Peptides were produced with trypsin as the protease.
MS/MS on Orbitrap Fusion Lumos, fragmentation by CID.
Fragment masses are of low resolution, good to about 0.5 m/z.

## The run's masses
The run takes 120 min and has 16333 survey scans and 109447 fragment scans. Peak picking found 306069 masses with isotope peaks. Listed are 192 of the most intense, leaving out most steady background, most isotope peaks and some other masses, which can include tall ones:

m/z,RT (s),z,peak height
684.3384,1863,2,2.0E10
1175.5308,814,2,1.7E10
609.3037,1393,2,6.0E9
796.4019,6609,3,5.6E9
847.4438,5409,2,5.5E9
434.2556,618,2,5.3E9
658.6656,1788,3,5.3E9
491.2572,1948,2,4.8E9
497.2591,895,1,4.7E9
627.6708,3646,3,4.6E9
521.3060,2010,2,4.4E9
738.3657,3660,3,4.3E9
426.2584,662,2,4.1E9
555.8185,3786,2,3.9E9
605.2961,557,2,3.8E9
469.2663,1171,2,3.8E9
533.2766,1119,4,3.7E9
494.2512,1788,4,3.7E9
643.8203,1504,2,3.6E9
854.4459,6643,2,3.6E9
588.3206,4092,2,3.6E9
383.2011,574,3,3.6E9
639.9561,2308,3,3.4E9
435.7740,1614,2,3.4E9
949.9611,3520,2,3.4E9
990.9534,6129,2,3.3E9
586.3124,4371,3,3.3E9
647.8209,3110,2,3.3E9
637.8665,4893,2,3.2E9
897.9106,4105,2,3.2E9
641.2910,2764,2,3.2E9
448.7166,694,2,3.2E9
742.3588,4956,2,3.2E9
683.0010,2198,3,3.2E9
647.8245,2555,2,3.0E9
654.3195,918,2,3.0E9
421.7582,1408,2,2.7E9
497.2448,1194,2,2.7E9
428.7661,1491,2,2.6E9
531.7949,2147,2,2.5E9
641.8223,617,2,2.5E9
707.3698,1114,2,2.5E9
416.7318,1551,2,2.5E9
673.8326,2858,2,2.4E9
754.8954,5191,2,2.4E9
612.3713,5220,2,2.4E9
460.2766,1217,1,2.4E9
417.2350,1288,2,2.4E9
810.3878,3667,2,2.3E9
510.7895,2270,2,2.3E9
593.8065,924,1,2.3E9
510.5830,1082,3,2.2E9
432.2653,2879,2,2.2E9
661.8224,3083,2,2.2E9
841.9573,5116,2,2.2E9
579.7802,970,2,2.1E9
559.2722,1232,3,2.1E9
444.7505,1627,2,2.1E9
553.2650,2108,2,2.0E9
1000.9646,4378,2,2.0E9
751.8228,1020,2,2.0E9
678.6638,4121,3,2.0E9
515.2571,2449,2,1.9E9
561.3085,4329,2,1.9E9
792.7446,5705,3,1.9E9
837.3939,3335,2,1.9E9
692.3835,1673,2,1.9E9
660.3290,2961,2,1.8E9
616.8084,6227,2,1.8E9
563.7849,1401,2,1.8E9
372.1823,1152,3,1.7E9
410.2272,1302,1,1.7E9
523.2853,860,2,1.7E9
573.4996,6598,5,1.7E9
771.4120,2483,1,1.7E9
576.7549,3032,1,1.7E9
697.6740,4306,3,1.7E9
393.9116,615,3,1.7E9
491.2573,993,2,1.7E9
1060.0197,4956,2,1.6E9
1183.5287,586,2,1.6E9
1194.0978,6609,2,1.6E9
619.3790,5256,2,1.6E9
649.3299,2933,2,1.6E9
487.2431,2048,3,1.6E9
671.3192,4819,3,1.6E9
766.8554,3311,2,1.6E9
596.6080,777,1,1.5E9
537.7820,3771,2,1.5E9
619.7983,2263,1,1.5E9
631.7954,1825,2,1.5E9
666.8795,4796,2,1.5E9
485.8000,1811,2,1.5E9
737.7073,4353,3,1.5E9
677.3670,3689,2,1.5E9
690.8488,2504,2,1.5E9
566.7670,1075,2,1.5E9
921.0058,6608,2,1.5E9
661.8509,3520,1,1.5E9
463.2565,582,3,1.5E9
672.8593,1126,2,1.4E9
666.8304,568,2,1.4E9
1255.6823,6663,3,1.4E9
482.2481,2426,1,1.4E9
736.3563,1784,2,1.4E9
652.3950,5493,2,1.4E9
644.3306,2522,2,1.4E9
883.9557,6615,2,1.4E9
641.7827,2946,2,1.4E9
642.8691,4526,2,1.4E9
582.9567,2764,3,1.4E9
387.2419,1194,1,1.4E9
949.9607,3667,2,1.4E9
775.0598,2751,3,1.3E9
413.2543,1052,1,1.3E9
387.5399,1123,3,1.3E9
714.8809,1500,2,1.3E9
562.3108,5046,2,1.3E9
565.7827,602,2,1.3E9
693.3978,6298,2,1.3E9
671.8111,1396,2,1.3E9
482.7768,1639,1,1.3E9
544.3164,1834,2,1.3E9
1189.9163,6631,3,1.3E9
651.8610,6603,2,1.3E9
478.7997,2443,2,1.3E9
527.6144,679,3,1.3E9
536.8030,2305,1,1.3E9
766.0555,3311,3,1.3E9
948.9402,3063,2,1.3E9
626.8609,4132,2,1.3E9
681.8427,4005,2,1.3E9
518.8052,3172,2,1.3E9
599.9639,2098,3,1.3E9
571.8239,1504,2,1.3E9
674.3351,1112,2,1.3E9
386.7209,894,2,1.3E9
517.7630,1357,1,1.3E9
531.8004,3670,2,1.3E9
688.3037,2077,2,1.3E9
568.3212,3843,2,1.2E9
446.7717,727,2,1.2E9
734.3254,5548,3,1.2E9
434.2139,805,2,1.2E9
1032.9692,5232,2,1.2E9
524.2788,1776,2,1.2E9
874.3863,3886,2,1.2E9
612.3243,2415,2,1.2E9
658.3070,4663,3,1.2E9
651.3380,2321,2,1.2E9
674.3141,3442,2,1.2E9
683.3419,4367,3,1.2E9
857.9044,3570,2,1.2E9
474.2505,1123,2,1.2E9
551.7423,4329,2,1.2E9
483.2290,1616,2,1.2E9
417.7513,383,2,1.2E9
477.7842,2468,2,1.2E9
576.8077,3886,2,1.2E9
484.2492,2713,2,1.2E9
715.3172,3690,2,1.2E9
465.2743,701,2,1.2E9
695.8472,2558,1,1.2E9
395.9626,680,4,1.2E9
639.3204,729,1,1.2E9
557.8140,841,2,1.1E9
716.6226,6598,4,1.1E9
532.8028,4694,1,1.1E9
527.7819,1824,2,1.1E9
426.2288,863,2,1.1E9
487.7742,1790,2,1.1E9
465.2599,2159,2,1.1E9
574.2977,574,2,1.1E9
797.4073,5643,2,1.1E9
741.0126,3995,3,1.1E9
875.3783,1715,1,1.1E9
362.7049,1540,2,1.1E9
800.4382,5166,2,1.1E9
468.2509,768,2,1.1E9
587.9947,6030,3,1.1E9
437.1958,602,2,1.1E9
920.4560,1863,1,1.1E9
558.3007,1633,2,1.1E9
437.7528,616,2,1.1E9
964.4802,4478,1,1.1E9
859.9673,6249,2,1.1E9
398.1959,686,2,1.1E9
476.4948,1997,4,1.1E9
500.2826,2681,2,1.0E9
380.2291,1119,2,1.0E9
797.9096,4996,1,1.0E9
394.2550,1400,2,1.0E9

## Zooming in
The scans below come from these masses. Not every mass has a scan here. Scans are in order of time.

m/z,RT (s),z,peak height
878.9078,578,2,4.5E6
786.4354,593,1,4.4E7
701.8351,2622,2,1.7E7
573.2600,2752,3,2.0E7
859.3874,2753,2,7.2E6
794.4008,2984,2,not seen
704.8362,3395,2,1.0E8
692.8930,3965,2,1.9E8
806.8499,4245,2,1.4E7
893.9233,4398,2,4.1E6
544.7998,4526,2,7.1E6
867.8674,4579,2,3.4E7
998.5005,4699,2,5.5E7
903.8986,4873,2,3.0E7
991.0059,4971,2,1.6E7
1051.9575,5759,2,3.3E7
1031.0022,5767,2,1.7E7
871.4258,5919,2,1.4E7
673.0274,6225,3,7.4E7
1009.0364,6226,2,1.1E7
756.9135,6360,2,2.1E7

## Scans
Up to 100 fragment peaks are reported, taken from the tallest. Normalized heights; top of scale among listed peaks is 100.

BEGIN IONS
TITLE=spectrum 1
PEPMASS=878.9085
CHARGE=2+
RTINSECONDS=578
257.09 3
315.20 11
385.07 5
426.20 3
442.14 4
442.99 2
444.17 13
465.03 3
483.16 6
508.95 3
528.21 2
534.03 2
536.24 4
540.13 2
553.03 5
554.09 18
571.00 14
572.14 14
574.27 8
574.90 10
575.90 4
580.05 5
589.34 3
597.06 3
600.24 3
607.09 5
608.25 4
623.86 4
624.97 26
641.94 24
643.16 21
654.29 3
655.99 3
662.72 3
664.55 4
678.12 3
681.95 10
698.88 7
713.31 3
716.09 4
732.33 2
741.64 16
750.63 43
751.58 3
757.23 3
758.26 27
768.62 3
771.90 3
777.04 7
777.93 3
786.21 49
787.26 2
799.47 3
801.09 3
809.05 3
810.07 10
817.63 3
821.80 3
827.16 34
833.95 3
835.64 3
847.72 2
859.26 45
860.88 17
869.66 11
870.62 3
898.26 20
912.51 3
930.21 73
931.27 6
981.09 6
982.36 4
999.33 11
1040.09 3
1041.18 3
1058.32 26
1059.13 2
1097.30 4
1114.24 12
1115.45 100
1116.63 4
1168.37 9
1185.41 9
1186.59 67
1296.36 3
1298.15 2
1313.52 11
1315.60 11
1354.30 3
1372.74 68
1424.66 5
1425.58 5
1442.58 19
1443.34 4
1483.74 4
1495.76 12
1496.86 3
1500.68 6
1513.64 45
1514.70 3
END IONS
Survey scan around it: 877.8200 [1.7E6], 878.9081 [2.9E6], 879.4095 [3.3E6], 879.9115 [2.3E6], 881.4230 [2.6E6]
Assignment: NAAQGEAGQATDAQEAPK
Est. probability: 99%
Fragment ions: {"315.20": "y3+", "444.17": "y4+", "572.14": "y5+", "758.26": "y7+", "859.26": "y8+", "930.21": "y9+", "1058.32": "y10+", "1115.45": "y11+", "1186.59": "y12+", "1315.60": "y13+", "1372.74": "y14+", "1500.68": "y15+", "750.63": "y15++", "786.21": "y16++", "257.09": "b3+", "385.07": "b4+", "442.14": "b5+", "571.00": "b6+", "641.94": "b7+", "827.16": "b9+", "898.26": "b10+", "999.33": "b11+", "1114.24": "b12+", "1185.41": "b13+", "1313.52": "b14+", "1442.58": "b15+", "1513.64": "b16+", "553.03": "b6-H2O+", "554.09": "b6-NH3+", "624.97": "b7-NH3+", "681.95": "b8-NH3+", "810.07": "b9-NH3+", "982.36": "b11-NH3+", "1296.36": "b14-NH3+", "1425.58": "b15-NH3+", "1168.37": "b13-NH3+ or y12-H2O+", "869.66": "precursor-H2O++", "931.27": "y9+ 13C", "1059.13": "y10+ 13C", "1116.63": "y11+ 13C", "1514.70": "b16+ 13C"}

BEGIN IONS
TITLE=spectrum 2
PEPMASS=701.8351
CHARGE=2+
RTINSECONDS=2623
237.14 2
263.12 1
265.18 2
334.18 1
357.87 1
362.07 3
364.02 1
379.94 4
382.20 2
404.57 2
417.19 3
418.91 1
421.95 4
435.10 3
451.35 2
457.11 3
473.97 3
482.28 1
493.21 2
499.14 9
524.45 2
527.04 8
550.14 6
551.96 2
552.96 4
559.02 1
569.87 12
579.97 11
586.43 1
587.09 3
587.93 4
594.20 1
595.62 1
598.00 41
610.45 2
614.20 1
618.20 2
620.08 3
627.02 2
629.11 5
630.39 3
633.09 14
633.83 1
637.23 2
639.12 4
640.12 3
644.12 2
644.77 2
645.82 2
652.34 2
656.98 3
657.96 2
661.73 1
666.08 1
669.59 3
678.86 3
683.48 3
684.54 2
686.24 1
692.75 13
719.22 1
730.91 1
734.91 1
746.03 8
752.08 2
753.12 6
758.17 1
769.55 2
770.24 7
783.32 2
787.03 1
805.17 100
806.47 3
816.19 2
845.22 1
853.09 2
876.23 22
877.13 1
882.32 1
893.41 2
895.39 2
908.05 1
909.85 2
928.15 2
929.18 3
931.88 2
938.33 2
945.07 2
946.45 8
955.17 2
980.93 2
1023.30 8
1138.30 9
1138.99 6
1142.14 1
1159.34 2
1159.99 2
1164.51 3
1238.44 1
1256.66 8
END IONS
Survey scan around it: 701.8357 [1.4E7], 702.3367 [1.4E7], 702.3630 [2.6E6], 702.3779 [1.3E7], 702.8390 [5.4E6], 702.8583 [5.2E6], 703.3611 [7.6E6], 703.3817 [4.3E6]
Assignment: YTDFAPSAGAFQK
Est. probability: 99%
Fragment ions: {"421.95": "y3+", "550.14": "y5+", "805.17": "y8+", "876.23": "y9+", "1023.30": "y10+", "1138.30": "y11+", "569.87": "y11++", "620.08": "y12++", "379.94": "b3+", "527.04": "b4+", "598.00": "b5+", "853.09": "b8+", "362.07": "b3-H2O+", "579.97": "b5-H2O+", "499.14": "a4+", "692.75": "precursor-H2O++", "877.13": "y9+ 13C"}

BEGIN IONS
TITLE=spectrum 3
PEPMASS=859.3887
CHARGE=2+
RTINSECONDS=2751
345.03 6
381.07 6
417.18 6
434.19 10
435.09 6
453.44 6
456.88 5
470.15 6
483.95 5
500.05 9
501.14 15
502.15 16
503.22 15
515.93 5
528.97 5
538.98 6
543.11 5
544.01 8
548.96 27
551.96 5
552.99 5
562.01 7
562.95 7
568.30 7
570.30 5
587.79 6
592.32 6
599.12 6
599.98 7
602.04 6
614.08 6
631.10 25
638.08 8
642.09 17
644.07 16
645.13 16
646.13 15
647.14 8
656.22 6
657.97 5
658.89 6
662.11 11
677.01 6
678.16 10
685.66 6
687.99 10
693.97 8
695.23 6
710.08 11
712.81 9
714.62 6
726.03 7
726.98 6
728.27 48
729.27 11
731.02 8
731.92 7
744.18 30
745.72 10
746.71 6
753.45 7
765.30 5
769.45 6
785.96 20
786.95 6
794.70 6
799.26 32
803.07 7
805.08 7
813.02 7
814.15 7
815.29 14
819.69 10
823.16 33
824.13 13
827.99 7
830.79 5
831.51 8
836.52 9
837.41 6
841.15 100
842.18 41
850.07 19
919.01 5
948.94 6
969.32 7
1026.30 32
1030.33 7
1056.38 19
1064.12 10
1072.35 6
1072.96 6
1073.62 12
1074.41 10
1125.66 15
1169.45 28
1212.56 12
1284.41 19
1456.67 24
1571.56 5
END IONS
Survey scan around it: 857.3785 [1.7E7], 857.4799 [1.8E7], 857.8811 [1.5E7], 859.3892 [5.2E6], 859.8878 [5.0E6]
Assignment: FDGDASVGGIHIN[Deamidated]GDDK
Est. probability: 99%
Fragment ions: {"434.19": "y4+", "548.96": "y5+", "662.11": "y6+", "799.26": "y7+", "969.32": "y9+", "1026.30": "y10+", "1125.66": "y11+", "1212.56": "y12+", "728.27": "y15++", "785.96": "y16++", "1056.38": "b11+", "1169.45": "b12+", "1284.41": "b13+", "1456.67": "b15+", "1571.56": "b16+"}

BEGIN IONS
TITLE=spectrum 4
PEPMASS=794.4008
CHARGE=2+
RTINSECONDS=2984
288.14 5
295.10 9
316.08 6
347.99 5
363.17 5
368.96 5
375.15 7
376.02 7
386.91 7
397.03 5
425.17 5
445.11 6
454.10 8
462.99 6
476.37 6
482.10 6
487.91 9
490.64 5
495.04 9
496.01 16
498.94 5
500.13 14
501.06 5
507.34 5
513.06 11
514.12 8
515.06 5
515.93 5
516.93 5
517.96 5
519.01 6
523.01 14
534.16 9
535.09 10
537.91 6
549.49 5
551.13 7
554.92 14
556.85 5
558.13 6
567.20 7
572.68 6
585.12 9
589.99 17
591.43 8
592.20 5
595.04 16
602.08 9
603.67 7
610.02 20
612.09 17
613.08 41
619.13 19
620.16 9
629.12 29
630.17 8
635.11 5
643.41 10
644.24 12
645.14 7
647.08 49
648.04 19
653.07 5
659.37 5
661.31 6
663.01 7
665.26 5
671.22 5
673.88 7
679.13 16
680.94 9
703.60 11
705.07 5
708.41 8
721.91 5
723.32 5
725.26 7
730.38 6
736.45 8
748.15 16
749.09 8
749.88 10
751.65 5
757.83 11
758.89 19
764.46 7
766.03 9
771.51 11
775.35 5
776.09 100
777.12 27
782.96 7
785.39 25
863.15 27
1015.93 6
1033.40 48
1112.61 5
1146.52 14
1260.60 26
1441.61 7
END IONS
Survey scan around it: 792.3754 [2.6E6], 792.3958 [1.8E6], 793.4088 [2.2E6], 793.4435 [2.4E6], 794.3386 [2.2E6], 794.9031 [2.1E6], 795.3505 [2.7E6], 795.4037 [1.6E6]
Assignment: NGGVNLGLDSANSEIK
Est. probability: 99%
Fragment ions: {"589.99": "y5+", "661.31": "y6+", "748.15": "y7+", "863.15": "y8+", "1033.40": "y10+", "1146.52": "y11+", "1260.60": "y12+", "554.92": "b6+", "612.09": "b7+", "725.26": "b8+", "1441.61": "b15+", "595.04": "b7-NH3+", "785.39": "precursor-H2O++", "749.09": "y7+ 13C"}

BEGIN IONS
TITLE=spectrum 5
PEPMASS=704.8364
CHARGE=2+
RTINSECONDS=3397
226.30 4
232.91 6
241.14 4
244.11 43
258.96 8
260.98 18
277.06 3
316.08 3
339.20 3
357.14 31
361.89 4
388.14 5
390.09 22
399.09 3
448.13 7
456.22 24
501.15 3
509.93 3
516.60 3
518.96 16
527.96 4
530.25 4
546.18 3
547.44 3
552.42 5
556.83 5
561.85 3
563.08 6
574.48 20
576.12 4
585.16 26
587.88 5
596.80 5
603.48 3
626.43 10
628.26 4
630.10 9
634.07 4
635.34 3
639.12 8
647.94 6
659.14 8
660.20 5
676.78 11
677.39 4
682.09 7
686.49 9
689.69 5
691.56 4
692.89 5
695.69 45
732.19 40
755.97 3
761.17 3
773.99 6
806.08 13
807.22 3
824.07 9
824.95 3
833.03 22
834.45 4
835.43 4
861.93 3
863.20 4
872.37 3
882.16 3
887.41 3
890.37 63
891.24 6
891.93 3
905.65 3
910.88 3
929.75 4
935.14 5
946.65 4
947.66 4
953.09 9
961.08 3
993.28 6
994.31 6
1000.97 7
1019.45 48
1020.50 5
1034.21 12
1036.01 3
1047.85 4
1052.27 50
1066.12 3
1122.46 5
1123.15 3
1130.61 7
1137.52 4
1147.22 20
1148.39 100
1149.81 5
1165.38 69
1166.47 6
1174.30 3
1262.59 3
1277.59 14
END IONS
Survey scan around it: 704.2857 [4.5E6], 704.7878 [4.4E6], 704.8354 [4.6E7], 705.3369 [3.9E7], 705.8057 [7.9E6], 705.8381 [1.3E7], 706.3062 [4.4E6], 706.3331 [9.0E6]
Assignment: MEEEGTFEVLPK
Est. probability: 99%
Fragment ions: {"244.11": "y2+", "357.14": "y3+", "456.22": "y4+", "585.16": "y5+", "732.19": "y6+", "890.37": "y8+", "1019.45": "y9+", "1148.39": "y10+", "1277.59": "y11+", "639.12": "y11++", "260.98": "b2+", "390.09": "b3+", "518.96": "b4+", "576.12": "b5+", "824.07": "b7+", "953.09": "b8+", "1052.27": "b9+", "1165.38": "b10+", "872.37": "y8-H2O+", "659.14": "b6-H2O+", "806.08": "b7-H2O+", "935.14": "b8-H2O+", "1034.21": "b9-H2O+", "1147.22": "b10-H2O+", "232.91": "a2+", "695.69": "precursor-H2O++", "807.22": "b7-H2O+ 13C", "824.95": "b7+ 13C", "891.24": "y8+ 13C", "1020.50": "y9+ 13C", "1166.47": "b10+ 13C"}

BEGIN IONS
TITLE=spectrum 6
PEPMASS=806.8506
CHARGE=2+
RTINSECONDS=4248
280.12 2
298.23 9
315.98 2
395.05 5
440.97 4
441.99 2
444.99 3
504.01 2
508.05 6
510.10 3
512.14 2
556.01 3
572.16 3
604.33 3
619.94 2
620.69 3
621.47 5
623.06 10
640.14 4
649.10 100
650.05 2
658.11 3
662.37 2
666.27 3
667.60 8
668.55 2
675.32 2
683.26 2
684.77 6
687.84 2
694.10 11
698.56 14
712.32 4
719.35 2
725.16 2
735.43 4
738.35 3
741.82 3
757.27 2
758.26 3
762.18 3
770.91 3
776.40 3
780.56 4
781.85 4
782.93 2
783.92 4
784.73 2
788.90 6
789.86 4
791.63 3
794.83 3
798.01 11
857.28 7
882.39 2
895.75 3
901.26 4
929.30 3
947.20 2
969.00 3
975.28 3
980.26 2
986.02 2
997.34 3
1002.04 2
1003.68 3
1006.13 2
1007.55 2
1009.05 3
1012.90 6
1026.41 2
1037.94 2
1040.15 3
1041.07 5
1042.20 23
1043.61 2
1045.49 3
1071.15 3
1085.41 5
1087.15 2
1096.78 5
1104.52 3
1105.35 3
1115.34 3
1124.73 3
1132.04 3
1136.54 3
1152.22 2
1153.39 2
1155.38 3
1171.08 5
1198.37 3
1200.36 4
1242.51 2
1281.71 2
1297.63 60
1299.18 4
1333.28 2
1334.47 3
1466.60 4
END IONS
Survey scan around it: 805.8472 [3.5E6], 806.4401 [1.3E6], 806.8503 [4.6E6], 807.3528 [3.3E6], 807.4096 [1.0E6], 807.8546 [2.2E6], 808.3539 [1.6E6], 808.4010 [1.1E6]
Assignment: ESVPDC[Nethylmaleimide]YADLGYR
Est. probability: 99%
Fragment ions: {"508.05": "y4+", "623.06": "y5+", "694.10": "y6+", "857.28": "y7+", "1085.41": "y8+", "1297.63": "y10+", "649.10": "y10++", "698.56": "y11++", "315.98": "b3+", "1105.35": "b9+", "298.23": "b3-H2O+", "510.10": "b5-H2O+", "901.26": "b7-H2O+", "798.01": "precursor-H2O++"}

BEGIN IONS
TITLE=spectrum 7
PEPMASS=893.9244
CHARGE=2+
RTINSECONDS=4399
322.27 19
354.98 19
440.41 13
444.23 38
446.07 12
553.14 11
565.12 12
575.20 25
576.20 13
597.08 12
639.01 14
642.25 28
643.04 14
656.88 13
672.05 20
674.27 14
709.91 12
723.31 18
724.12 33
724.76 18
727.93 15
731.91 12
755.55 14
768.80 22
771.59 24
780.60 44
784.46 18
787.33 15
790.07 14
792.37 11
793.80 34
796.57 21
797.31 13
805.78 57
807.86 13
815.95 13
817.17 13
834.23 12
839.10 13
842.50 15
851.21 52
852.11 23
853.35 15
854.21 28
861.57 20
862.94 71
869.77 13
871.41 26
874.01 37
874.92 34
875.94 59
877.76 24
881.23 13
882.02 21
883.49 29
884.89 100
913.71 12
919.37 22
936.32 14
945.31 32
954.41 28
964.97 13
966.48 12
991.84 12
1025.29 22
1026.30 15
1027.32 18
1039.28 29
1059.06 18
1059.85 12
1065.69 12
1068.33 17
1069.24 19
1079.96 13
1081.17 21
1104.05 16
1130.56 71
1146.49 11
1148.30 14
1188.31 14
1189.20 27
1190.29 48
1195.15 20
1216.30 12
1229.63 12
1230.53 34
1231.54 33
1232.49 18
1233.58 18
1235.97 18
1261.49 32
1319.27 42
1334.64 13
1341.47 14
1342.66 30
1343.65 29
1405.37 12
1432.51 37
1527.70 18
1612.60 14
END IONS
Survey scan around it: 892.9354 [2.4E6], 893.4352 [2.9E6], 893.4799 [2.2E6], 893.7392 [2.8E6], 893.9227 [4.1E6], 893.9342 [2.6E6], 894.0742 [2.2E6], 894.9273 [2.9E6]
Assignment: YSFQMANASDEVGIVR
Est. probability: 99%
Fragment ions: {"444.23": "y4+", "787.33": "y7+", "945.31": "y9+", "1130.56": "y11+", "1261.49": "y12+", "768.80": "y14++", "1612.60": "b15+", "884.89": "precursor-H2O++"}

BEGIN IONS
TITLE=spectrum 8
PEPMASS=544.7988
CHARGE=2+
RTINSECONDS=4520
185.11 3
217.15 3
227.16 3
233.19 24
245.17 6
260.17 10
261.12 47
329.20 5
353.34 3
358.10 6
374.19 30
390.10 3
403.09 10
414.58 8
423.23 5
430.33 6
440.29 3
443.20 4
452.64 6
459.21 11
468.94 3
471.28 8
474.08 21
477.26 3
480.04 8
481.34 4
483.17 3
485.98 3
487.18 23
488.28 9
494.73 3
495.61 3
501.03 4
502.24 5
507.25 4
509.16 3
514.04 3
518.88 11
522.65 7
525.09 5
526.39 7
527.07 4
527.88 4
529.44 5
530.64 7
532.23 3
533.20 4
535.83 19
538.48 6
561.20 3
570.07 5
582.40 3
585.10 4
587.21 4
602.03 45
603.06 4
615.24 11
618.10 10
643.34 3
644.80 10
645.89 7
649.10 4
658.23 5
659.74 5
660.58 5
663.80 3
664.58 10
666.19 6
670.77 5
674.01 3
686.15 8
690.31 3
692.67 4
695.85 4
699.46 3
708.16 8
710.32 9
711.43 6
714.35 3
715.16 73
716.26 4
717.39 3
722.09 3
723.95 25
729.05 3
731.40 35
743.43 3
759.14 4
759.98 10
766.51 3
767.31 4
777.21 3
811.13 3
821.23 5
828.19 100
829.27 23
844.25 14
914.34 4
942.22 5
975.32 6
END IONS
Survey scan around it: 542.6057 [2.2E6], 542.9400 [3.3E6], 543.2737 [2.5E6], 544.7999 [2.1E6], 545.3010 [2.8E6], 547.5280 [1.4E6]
Assignment: LFIIQAC[Nethylmaleimide]R
Est. probability: 50%
Alternatives: IFIIQAC[Nethylmaleimide]R, 50%
Fragment ions, taking the likeliest candidate: {"403.09": "y2+", "474.08": "y3+", "602.03": "y4+", "715.16": "y5+", "828.19": "y6+", "414.58": "y6++", "975.32": "y7+", "261.12": "b2+", "374.19": "b3+", "487.18": "b4+", "615.24": "b5+", "914.34": "b7+", "233.19": "a2+", "459.21": "a4+", "535.83": "precursor-H2O++", "603.06": "y4+ 13C", "716.26": "y5+ 13C", "829.27": "y6+ 13C"}

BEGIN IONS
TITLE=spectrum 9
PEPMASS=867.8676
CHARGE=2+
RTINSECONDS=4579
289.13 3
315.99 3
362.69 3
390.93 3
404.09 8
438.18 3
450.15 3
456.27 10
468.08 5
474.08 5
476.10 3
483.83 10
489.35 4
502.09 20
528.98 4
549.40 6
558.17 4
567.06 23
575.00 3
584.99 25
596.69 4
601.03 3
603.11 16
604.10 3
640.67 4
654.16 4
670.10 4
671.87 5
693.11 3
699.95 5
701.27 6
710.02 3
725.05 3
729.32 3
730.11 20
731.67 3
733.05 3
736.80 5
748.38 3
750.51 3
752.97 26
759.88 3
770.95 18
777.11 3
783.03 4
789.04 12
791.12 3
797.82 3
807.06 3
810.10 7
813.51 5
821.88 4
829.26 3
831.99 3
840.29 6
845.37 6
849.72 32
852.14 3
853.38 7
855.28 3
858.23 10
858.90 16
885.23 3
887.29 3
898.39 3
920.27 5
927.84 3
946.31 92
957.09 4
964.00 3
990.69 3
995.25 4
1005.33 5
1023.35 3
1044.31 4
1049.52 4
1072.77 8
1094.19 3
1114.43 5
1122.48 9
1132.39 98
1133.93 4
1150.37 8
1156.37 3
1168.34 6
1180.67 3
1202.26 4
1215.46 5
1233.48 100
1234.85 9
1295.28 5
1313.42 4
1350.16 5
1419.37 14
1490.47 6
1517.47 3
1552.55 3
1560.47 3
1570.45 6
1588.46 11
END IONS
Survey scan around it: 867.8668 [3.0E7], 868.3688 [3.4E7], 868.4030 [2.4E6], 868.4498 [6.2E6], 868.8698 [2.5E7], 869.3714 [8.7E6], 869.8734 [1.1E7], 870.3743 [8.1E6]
Assignment: EDAWTWSEYYDAAK
Est. probability: 99%
Fragment ions: {"289.13": "y3+", "404.09": "y4+", "567.06": "y5+", "730.11": "y6+", "946.31": "y8+", "1132.39": "y9+", "1233.48": "y10+", "1419.37": "y11+", "1490.47": "y12+", "315.99": "b3+", "502.09": "b4+", "603.11": "b5+", "789.04": "b6+", "1005.33": "b8+", "1168.34": "b9+", "1517.47": "b12+", "1588.46": "b13+", "1114.43": "y9-H2O+", "1215.46": "y10-H2O+", "483.83": "b4-H2O+", "584.99": "b5-H2O+", "770.95": "b6-H2O+", "858.23": "b7-H2O+", "1150.37": "b9-H2O+", "1313.42": "b10-H2O+", "1570.45": "b13-H2O+", "474.08": "a4+", "858.90": "precursor-H2O++", "604.10": "b5+ 13C"}

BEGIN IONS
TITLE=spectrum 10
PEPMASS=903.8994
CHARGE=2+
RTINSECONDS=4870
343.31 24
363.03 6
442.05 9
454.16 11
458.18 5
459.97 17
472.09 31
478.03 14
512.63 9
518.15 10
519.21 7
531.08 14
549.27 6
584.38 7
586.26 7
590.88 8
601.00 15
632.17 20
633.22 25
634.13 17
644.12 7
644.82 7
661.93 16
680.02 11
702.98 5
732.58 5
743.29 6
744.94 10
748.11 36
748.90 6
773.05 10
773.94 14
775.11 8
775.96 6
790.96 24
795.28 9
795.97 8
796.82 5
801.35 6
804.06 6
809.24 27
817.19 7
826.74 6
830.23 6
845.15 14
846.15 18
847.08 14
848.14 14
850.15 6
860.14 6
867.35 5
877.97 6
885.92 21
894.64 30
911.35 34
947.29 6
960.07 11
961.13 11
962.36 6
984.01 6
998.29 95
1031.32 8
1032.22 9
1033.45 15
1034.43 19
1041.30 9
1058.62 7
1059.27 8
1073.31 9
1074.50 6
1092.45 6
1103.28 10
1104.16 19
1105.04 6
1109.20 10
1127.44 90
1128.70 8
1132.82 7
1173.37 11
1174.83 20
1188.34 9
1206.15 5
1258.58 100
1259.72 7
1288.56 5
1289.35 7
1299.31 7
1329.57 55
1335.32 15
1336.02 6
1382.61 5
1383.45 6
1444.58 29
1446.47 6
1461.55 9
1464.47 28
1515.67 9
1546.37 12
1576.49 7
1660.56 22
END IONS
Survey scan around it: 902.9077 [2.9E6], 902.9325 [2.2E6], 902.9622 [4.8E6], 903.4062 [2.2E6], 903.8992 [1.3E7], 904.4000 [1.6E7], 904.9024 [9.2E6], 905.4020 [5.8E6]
Assignment: FGSADAMESYFEEPVK
Est. probability: 99%
Fragment ions: {"343.31": "y3+", "472.09": "y4+", "601.00": "y5+", "748.11": "y6+", "911.35": "y7+", "998.29": "y8+", "1127.44": "y9+", "1258.58": "y10+", "1329.57": "y11+", "1444.58": "y12+", "1515.67": "y13+", "830.23": "y15++", "363.03": "b4+", "478.03": "b5+", "549.27": "b6+", "680.02": "b7+", "809.24": "b8+", "1059.27": "b10+", "1335.32": "b12+", "1464.47": "b13+", "1660.56": "b15+", "454.16": "y4-H2O+", "459.97": "b5-H2O+", "531.08": "b6-H2O+", "1041.30": "b10-H2O+", "1188.34": "b11-H2O+", "1446.47": "b13-H2O+", "894.64": "precursor-H2O++", "1259.72": "y10+ 13C"}

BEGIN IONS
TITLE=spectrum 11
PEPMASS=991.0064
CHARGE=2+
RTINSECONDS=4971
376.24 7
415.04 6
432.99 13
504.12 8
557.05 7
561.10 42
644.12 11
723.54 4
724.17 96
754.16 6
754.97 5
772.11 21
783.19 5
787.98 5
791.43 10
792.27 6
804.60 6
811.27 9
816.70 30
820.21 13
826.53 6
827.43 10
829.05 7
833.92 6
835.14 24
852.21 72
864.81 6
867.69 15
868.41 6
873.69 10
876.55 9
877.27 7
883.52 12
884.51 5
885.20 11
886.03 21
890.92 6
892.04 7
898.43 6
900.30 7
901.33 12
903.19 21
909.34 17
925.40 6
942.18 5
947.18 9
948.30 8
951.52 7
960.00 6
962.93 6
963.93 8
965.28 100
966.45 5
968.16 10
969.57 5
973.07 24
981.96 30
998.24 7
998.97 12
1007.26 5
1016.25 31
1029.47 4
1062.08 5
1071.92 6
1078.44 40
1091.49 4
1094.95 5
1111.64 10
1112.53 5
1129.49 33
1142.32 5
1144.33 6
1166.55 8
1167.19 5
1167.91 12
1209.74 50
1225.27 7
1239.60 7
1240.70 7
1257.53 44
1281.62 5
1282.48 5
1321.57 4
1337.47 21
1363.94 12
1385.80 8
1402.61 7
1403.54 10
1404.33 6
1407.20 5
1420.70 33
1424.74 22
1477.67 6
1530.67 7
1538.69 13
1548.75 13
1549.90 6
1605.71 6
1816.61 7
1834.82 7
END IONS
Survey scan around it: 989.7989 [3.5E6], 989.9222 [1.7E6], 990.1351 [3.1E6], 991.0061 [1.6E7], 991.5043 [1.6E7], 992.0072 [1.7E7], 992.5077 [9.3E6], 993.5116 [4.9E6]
Assignment: IDLTNSQMILQYGAGTQK
Est. probability: 99%
Fragment ions: {"432.99": "y4+", "504.12": "y5+", "561.10": "y6+", "724.17": "y7+", "852.21": "y8+", "965.28": "y9+", "1078.44": "y10+", "1209.74": "y11+", "1337.47": "y12+", "1424.74": "y13+", "1538.69": "y14+", "820.21": "y15++", "557.05": "b5+", "644.12": "b6+", "772.11": "b7+", "903.19": "b8+", "1016.25": "b9+", "1129.49": "b10+", "1257.53": "b11+", "1420.70": "b12+", "1477.67": "b13+", "1548.75": "b14+", "1605.71": "b15+", "1834.82": "b17+", "835.14": "y8-NH3+", "947.18": "y9-H2O+", "811.27": "y15-H2O++", "754.16": "b7-H2O+", "885.20": "b8-H2O+", "886.03": "b8-NH3+", "998.24": "b9-H2O+", "1239.60": "b11-H2O+", "1402.61": "b12-H2O+", "1403.54": "b12-NH3+", "1530.67": "b14-H2O+", "1816.61": "b17-H2O+", "981.96": "precursor-H2O++", "966.45": "y9+ 13C", "1549.90": "b14+ 13C"}

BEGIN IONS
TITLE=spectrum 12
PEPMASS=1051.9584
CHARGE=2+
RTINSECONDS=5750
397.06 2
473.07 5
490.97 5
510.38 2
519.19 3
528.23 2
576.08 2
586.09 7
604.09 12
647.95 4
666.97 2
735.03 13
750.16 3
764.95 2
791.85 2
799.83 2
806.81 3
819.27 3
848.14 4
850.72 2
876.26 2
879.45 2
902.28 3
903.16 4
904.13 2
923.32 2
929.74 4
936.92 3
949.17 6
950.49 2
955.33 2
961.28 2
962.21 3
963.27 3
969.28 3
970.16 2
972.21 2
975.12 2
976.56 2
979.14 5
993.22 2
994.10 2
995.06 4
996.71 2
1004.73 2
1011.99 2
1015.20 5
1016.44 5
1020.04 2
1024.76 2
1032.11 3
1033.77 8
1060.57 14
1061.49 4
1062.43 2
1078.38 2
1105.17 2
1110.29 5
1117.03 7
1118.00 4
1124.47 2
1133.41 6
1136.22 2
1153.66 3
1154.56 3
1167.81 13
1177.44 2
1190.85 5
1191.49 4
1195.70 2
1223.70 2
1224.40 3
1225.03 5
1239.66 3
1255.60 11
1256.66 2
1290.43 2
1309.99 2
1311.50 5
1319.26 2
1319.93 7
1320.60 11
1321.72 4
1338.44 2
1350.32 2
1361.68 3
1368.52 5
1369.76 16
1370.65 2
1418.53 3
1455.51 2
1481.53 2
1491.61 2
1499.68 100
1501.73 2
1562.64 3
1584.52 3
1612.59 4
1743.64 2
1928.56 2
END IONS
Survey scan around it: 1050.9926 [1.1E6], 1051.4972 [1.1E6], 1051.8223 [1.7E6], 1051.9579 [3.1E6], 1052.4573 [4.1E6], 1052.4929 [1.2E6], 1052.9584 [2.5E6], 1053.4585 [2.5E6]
Assignment: ETEMIPYEMMLSESQER
Est. probability: 99%
Fragment ions: {"519.19": "y4+", "647.95": "y5+", "735.03": "y6+", "848.14": "y7+", "979.14": "y8+", "1110.29": "y9+", "1499.68": "y12+", "750.16": "y12++", "1612.59": "y13+", "806.81": "y13++", "936.92": "y15++", "490.97": "b4+", "604.09": "b5+", "993.22": "b8+", "1124.47": "b9+", "1255.60": "b10+", "1368.52": "b11+", "1455.51": "b12+", "1584.52": "b13+", "962.21": "y8-NH3+", "473.07": "b4-H2O+", "586.09": "b5-H2O+", "975.12": "b8-H2O+", "1256.66": "b10+ 13C"}

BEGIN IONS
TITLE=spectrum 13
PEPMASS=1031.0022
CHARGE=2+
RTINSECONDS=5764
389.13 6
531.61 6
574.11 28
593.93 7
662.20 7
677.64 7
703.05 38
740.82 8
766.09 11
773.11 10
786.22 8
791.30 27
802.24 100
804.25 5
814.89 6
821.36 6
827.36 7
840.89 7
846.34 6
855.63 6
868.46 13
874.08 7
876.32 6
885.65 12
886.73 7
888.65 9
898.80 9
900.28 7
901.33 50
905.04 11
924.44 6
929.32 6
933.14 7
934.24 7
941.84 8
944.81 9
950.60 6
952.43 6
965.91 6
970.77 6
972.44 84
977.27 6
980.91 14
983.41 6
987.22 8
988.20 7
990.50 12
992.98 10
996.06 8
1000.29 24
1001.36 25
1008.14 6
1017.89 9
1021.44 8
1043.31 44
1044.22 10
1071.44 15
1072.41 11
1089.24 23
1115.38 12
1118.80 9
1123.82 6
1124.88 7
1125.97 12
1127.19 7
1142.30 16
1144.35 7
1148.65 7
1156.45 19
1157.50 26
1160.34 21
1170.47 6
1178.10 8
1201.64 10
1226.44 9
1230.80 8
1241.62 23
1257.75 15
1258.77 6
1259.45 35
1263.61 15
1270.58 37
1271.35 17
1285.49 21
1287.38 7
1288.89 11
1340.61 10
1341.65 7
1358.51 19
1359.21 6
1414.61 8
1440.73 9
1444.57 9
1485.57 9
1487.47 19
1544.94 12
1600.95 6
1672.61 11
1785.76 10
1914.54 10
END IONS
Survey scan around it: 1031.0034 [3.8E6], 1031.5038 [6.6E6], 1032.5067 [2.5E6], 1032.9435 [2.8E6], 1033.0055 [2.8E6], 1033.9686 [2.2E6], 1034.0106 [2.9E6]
Assignment: TANSSDAEEIAAVVEGQIEK
Est. probability: 99%
Fragment ions: {"389.13": "y3+", "574.11": "y5+", "703.05": "y6+", "802.24": "y7+", "901.33": "y8+", "972.44": "y9+", "1043.31": "y10+", "1156.45": "y11+", "1285.49": "y12+", "1414.61": "y13+", "1485.57": "y14+", "944.81": "y18++", "905.04": "b9+", "1089.24": "b11+", "1160.34": "b12+", "1259.45": "b13+", "1358.51": "b14+", "1487.47": "b15+", "1672.61": "b17+", "1785.76": "b18+", "1000.29": "b10-H2O+", "1142.30": "b12-H2O+", "1044.22": "y10+ 13C"}

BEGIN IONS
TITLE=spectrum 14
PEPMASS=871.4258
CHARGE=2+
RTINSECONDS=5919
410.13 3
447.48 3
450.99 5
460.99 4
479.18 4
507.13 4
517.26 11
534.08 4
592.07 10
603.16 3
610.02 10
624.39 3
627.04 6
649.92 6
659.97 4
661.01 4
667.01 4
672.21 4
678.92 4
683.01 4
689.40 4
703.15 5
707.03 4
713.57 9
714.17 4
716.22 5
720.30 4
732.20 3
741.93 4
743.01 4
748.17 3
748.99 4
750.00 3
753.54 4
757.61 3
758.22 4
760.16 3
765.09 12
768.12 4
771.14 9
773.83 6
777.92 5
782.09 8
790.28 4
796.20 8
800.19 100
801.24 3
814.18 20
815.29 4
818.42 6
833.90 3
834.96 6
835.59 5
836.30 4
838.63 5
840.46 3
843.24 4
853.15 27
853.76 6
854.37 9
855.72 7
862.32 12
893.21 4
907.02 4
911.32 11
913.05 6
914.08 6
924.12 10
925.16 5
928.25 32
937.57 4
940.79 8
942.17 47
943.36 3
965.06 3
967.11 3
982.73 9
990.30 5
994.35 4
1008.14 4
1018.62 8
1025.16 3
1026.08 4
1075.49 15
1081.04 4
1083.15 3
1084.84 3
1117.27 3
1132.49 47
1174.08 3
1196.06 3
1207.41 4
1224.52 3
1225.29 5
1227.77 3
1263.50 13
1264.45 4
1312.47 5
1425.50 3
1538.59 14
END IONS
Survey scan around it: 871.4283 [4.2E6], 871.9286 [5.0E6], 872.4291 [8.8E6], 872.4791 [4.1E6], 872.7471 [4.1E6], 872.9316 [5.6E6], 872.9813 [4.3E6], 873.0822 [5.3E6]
Assignment: SLDYMGFQPGESLLGK
Est. probability: 99%
Fragment ions: {"517.26": "y5+", "703.15": "y7+", "800.19": "y8+", "928.25": "y9+", "1075.49": "y10+", "1132.49": "y11+", "1263.50": "y12+", "771.14": "y14++", "479.18": "b4+", "610.02": "b5+", "667.01": "b6+", "814.18": "b7+", "942.17": "b8+", "1225.29": "b11+", "1312.47": "b12+", "1425.50": "b13+", "1538.59": "b14+", "911.32": "y9-NH3+", "460.99": "b4-H2O+", "592.07": "b5-H2O+", "796.20": "b7-H2O+", "924.12": "b8-H2O+", "1207.41": "b11-H2O+", "450.99": "a4+", "862.32": "precursor-H2O++", "801.24": "y8+ 13C", "815.29": "b7+ 13C", "943.36": "b8+ 13C", "1264.45": "y12+ 13C"}

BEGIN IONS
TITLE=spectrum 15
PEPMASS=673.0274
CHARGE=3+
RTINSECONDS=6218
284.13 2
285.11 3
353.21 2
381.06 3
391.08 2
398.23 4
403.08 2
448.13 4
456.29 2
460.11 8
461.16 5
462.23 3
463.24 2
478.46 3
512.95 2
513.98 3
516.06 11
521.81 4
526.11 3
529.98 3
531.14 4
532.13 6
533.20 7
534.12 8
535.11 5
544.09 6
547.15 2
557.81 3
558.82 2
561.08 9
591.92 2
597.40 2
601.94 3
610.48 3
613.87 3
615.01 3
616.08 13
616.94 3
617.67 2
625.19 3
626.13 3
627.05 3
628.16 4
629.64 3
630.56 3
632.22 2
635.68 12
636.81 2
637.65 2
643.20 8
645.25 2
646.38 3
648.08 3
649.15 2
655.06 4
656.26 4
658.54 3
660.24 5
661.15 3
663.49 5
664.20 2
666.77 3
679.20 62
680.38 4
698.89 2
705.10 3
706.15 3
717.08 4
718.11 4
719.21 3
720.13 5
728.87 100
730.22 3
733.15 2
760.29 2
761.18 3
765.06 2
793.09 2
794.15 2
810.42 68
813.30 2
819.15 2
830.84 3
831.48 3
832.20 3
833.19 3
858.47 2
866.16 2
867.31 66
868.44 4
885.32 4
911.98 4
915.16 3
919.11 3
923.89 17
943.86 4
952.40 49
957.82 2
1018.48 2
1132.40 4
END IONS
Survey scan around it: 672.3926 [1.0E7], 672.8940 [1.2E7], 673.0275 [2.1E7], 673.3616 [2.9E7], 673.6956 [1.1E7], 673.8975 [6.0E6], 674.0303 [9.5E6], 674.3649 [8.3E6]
Assignment: IGLNYVSC[Nethylmaleimide]SPFRVPIAR
Est. probability: 99%
Fragment ions: {"456.29": "y4+", "679.20": "y11++", "728.87": "y12++", "810.42": "y13++", "867.31": "y14++", "923.89": "y15++", "952.40": "y16++", "284.13": "b3+", "398.23": "b4+", "561.08": "b5+", "643.20": "b6-NH3+", "635.68": "y16+++ or y10++"}

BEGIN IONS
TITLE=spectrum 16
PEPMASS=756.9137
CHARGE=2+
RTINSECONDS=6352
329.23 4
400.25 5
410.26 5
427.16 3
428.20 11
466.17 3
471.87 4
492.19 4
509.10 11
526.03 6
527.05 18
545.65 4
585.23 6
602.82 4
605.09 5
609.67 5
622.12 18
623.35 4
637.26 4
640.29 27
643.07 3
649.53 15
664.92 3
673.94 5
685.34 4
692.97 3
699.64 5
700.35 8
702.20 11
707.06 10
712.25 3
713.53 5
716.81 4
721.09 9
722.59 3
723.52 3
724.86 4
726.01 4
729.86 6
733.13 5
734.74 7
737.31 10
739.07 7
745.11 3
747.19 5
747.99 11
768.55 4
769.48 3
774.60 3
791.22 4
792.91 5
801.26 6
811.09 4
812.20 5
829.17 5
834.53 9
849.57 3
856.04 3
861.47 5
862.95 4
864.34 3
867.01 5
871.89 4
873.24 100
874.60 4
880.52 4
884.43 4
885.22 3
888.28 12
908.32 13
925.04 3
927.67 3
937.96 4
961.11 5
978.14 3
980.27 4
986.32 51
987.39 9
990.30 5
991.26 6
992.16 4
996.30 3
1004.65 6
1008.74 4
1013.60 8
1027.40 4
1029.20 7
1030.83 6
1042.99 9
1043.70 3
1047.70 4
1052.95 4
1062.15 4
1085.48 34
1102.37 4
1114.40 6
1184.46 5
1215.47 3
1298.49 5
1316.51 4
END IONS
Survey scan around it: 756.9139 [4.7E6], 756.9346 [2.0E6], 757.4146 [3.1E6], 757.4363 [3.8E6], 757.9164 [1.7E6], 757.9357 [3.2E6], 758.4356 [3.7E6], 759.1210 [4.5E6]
Assignment: TINVVIPYFGYAR
Est. probability: 99%
Fragment ions: {"466.17": "y4+", "873.24": "y7+", "986.32": "y8+", "1085.48": "y9+", "1184.46": "y10+", "1298.49": "y11+", "649.53": "y11++", "428.20": "b4+", "527.05": "b5+", "640.29": "b6+", "737.31": "b7+", "410.26": "b4-H2O+", "509.10": "b5-H2O+", "622.12": "b6-H2O+", "747.99": "precursor-H2O++", "987.39": "y8+ 13C"}

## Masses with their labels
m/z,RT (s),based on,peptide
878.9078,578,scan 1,NAAQGEAGQATDAQEAPK
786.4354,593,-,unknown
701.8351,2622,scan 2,YTDFAPSAGAFQK
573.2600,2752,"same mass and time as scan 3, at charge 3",FDGDASVGGIHIN[Deamidated]GDDK
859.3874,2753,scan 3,FDGDASVGGIHIN[Deamidated]GDDK
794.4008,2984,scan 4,NGGVNLGLDSANSEIK
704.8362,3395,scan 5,MEEEGTFEVLPK
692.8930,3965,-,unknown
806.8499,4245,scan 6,ESVPDC[Nethylmaleimide]YADLGYR
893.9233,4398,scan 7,YSFQMANASDEVGIVR
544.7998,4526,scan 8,LFIIQAC[Nethylmaleimide]R (I or L uncertain)
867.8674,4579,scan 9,EDAWTWSEYYDAAK
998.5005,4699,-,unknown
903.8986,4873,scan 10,FGSADAMESYFEEPVK
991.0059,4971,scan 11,IDLTNSQMILQYGAGTQK
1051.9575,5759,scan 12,ETEMIPYEMMLSESQER
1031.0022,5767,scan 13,TANSSDAEEIAAVVEGQIEK
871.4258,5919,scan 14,SLDYMGFQPGESLLGK
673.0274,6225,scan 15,IGLNYVSC[Nethylmaleimide]SPFRVPIAR
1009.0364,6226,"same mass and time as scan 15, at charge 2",IGLNYVSC[Nethylmaleimide]SPFRVPIAR
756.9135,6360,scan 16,TINVVIPYFGYAR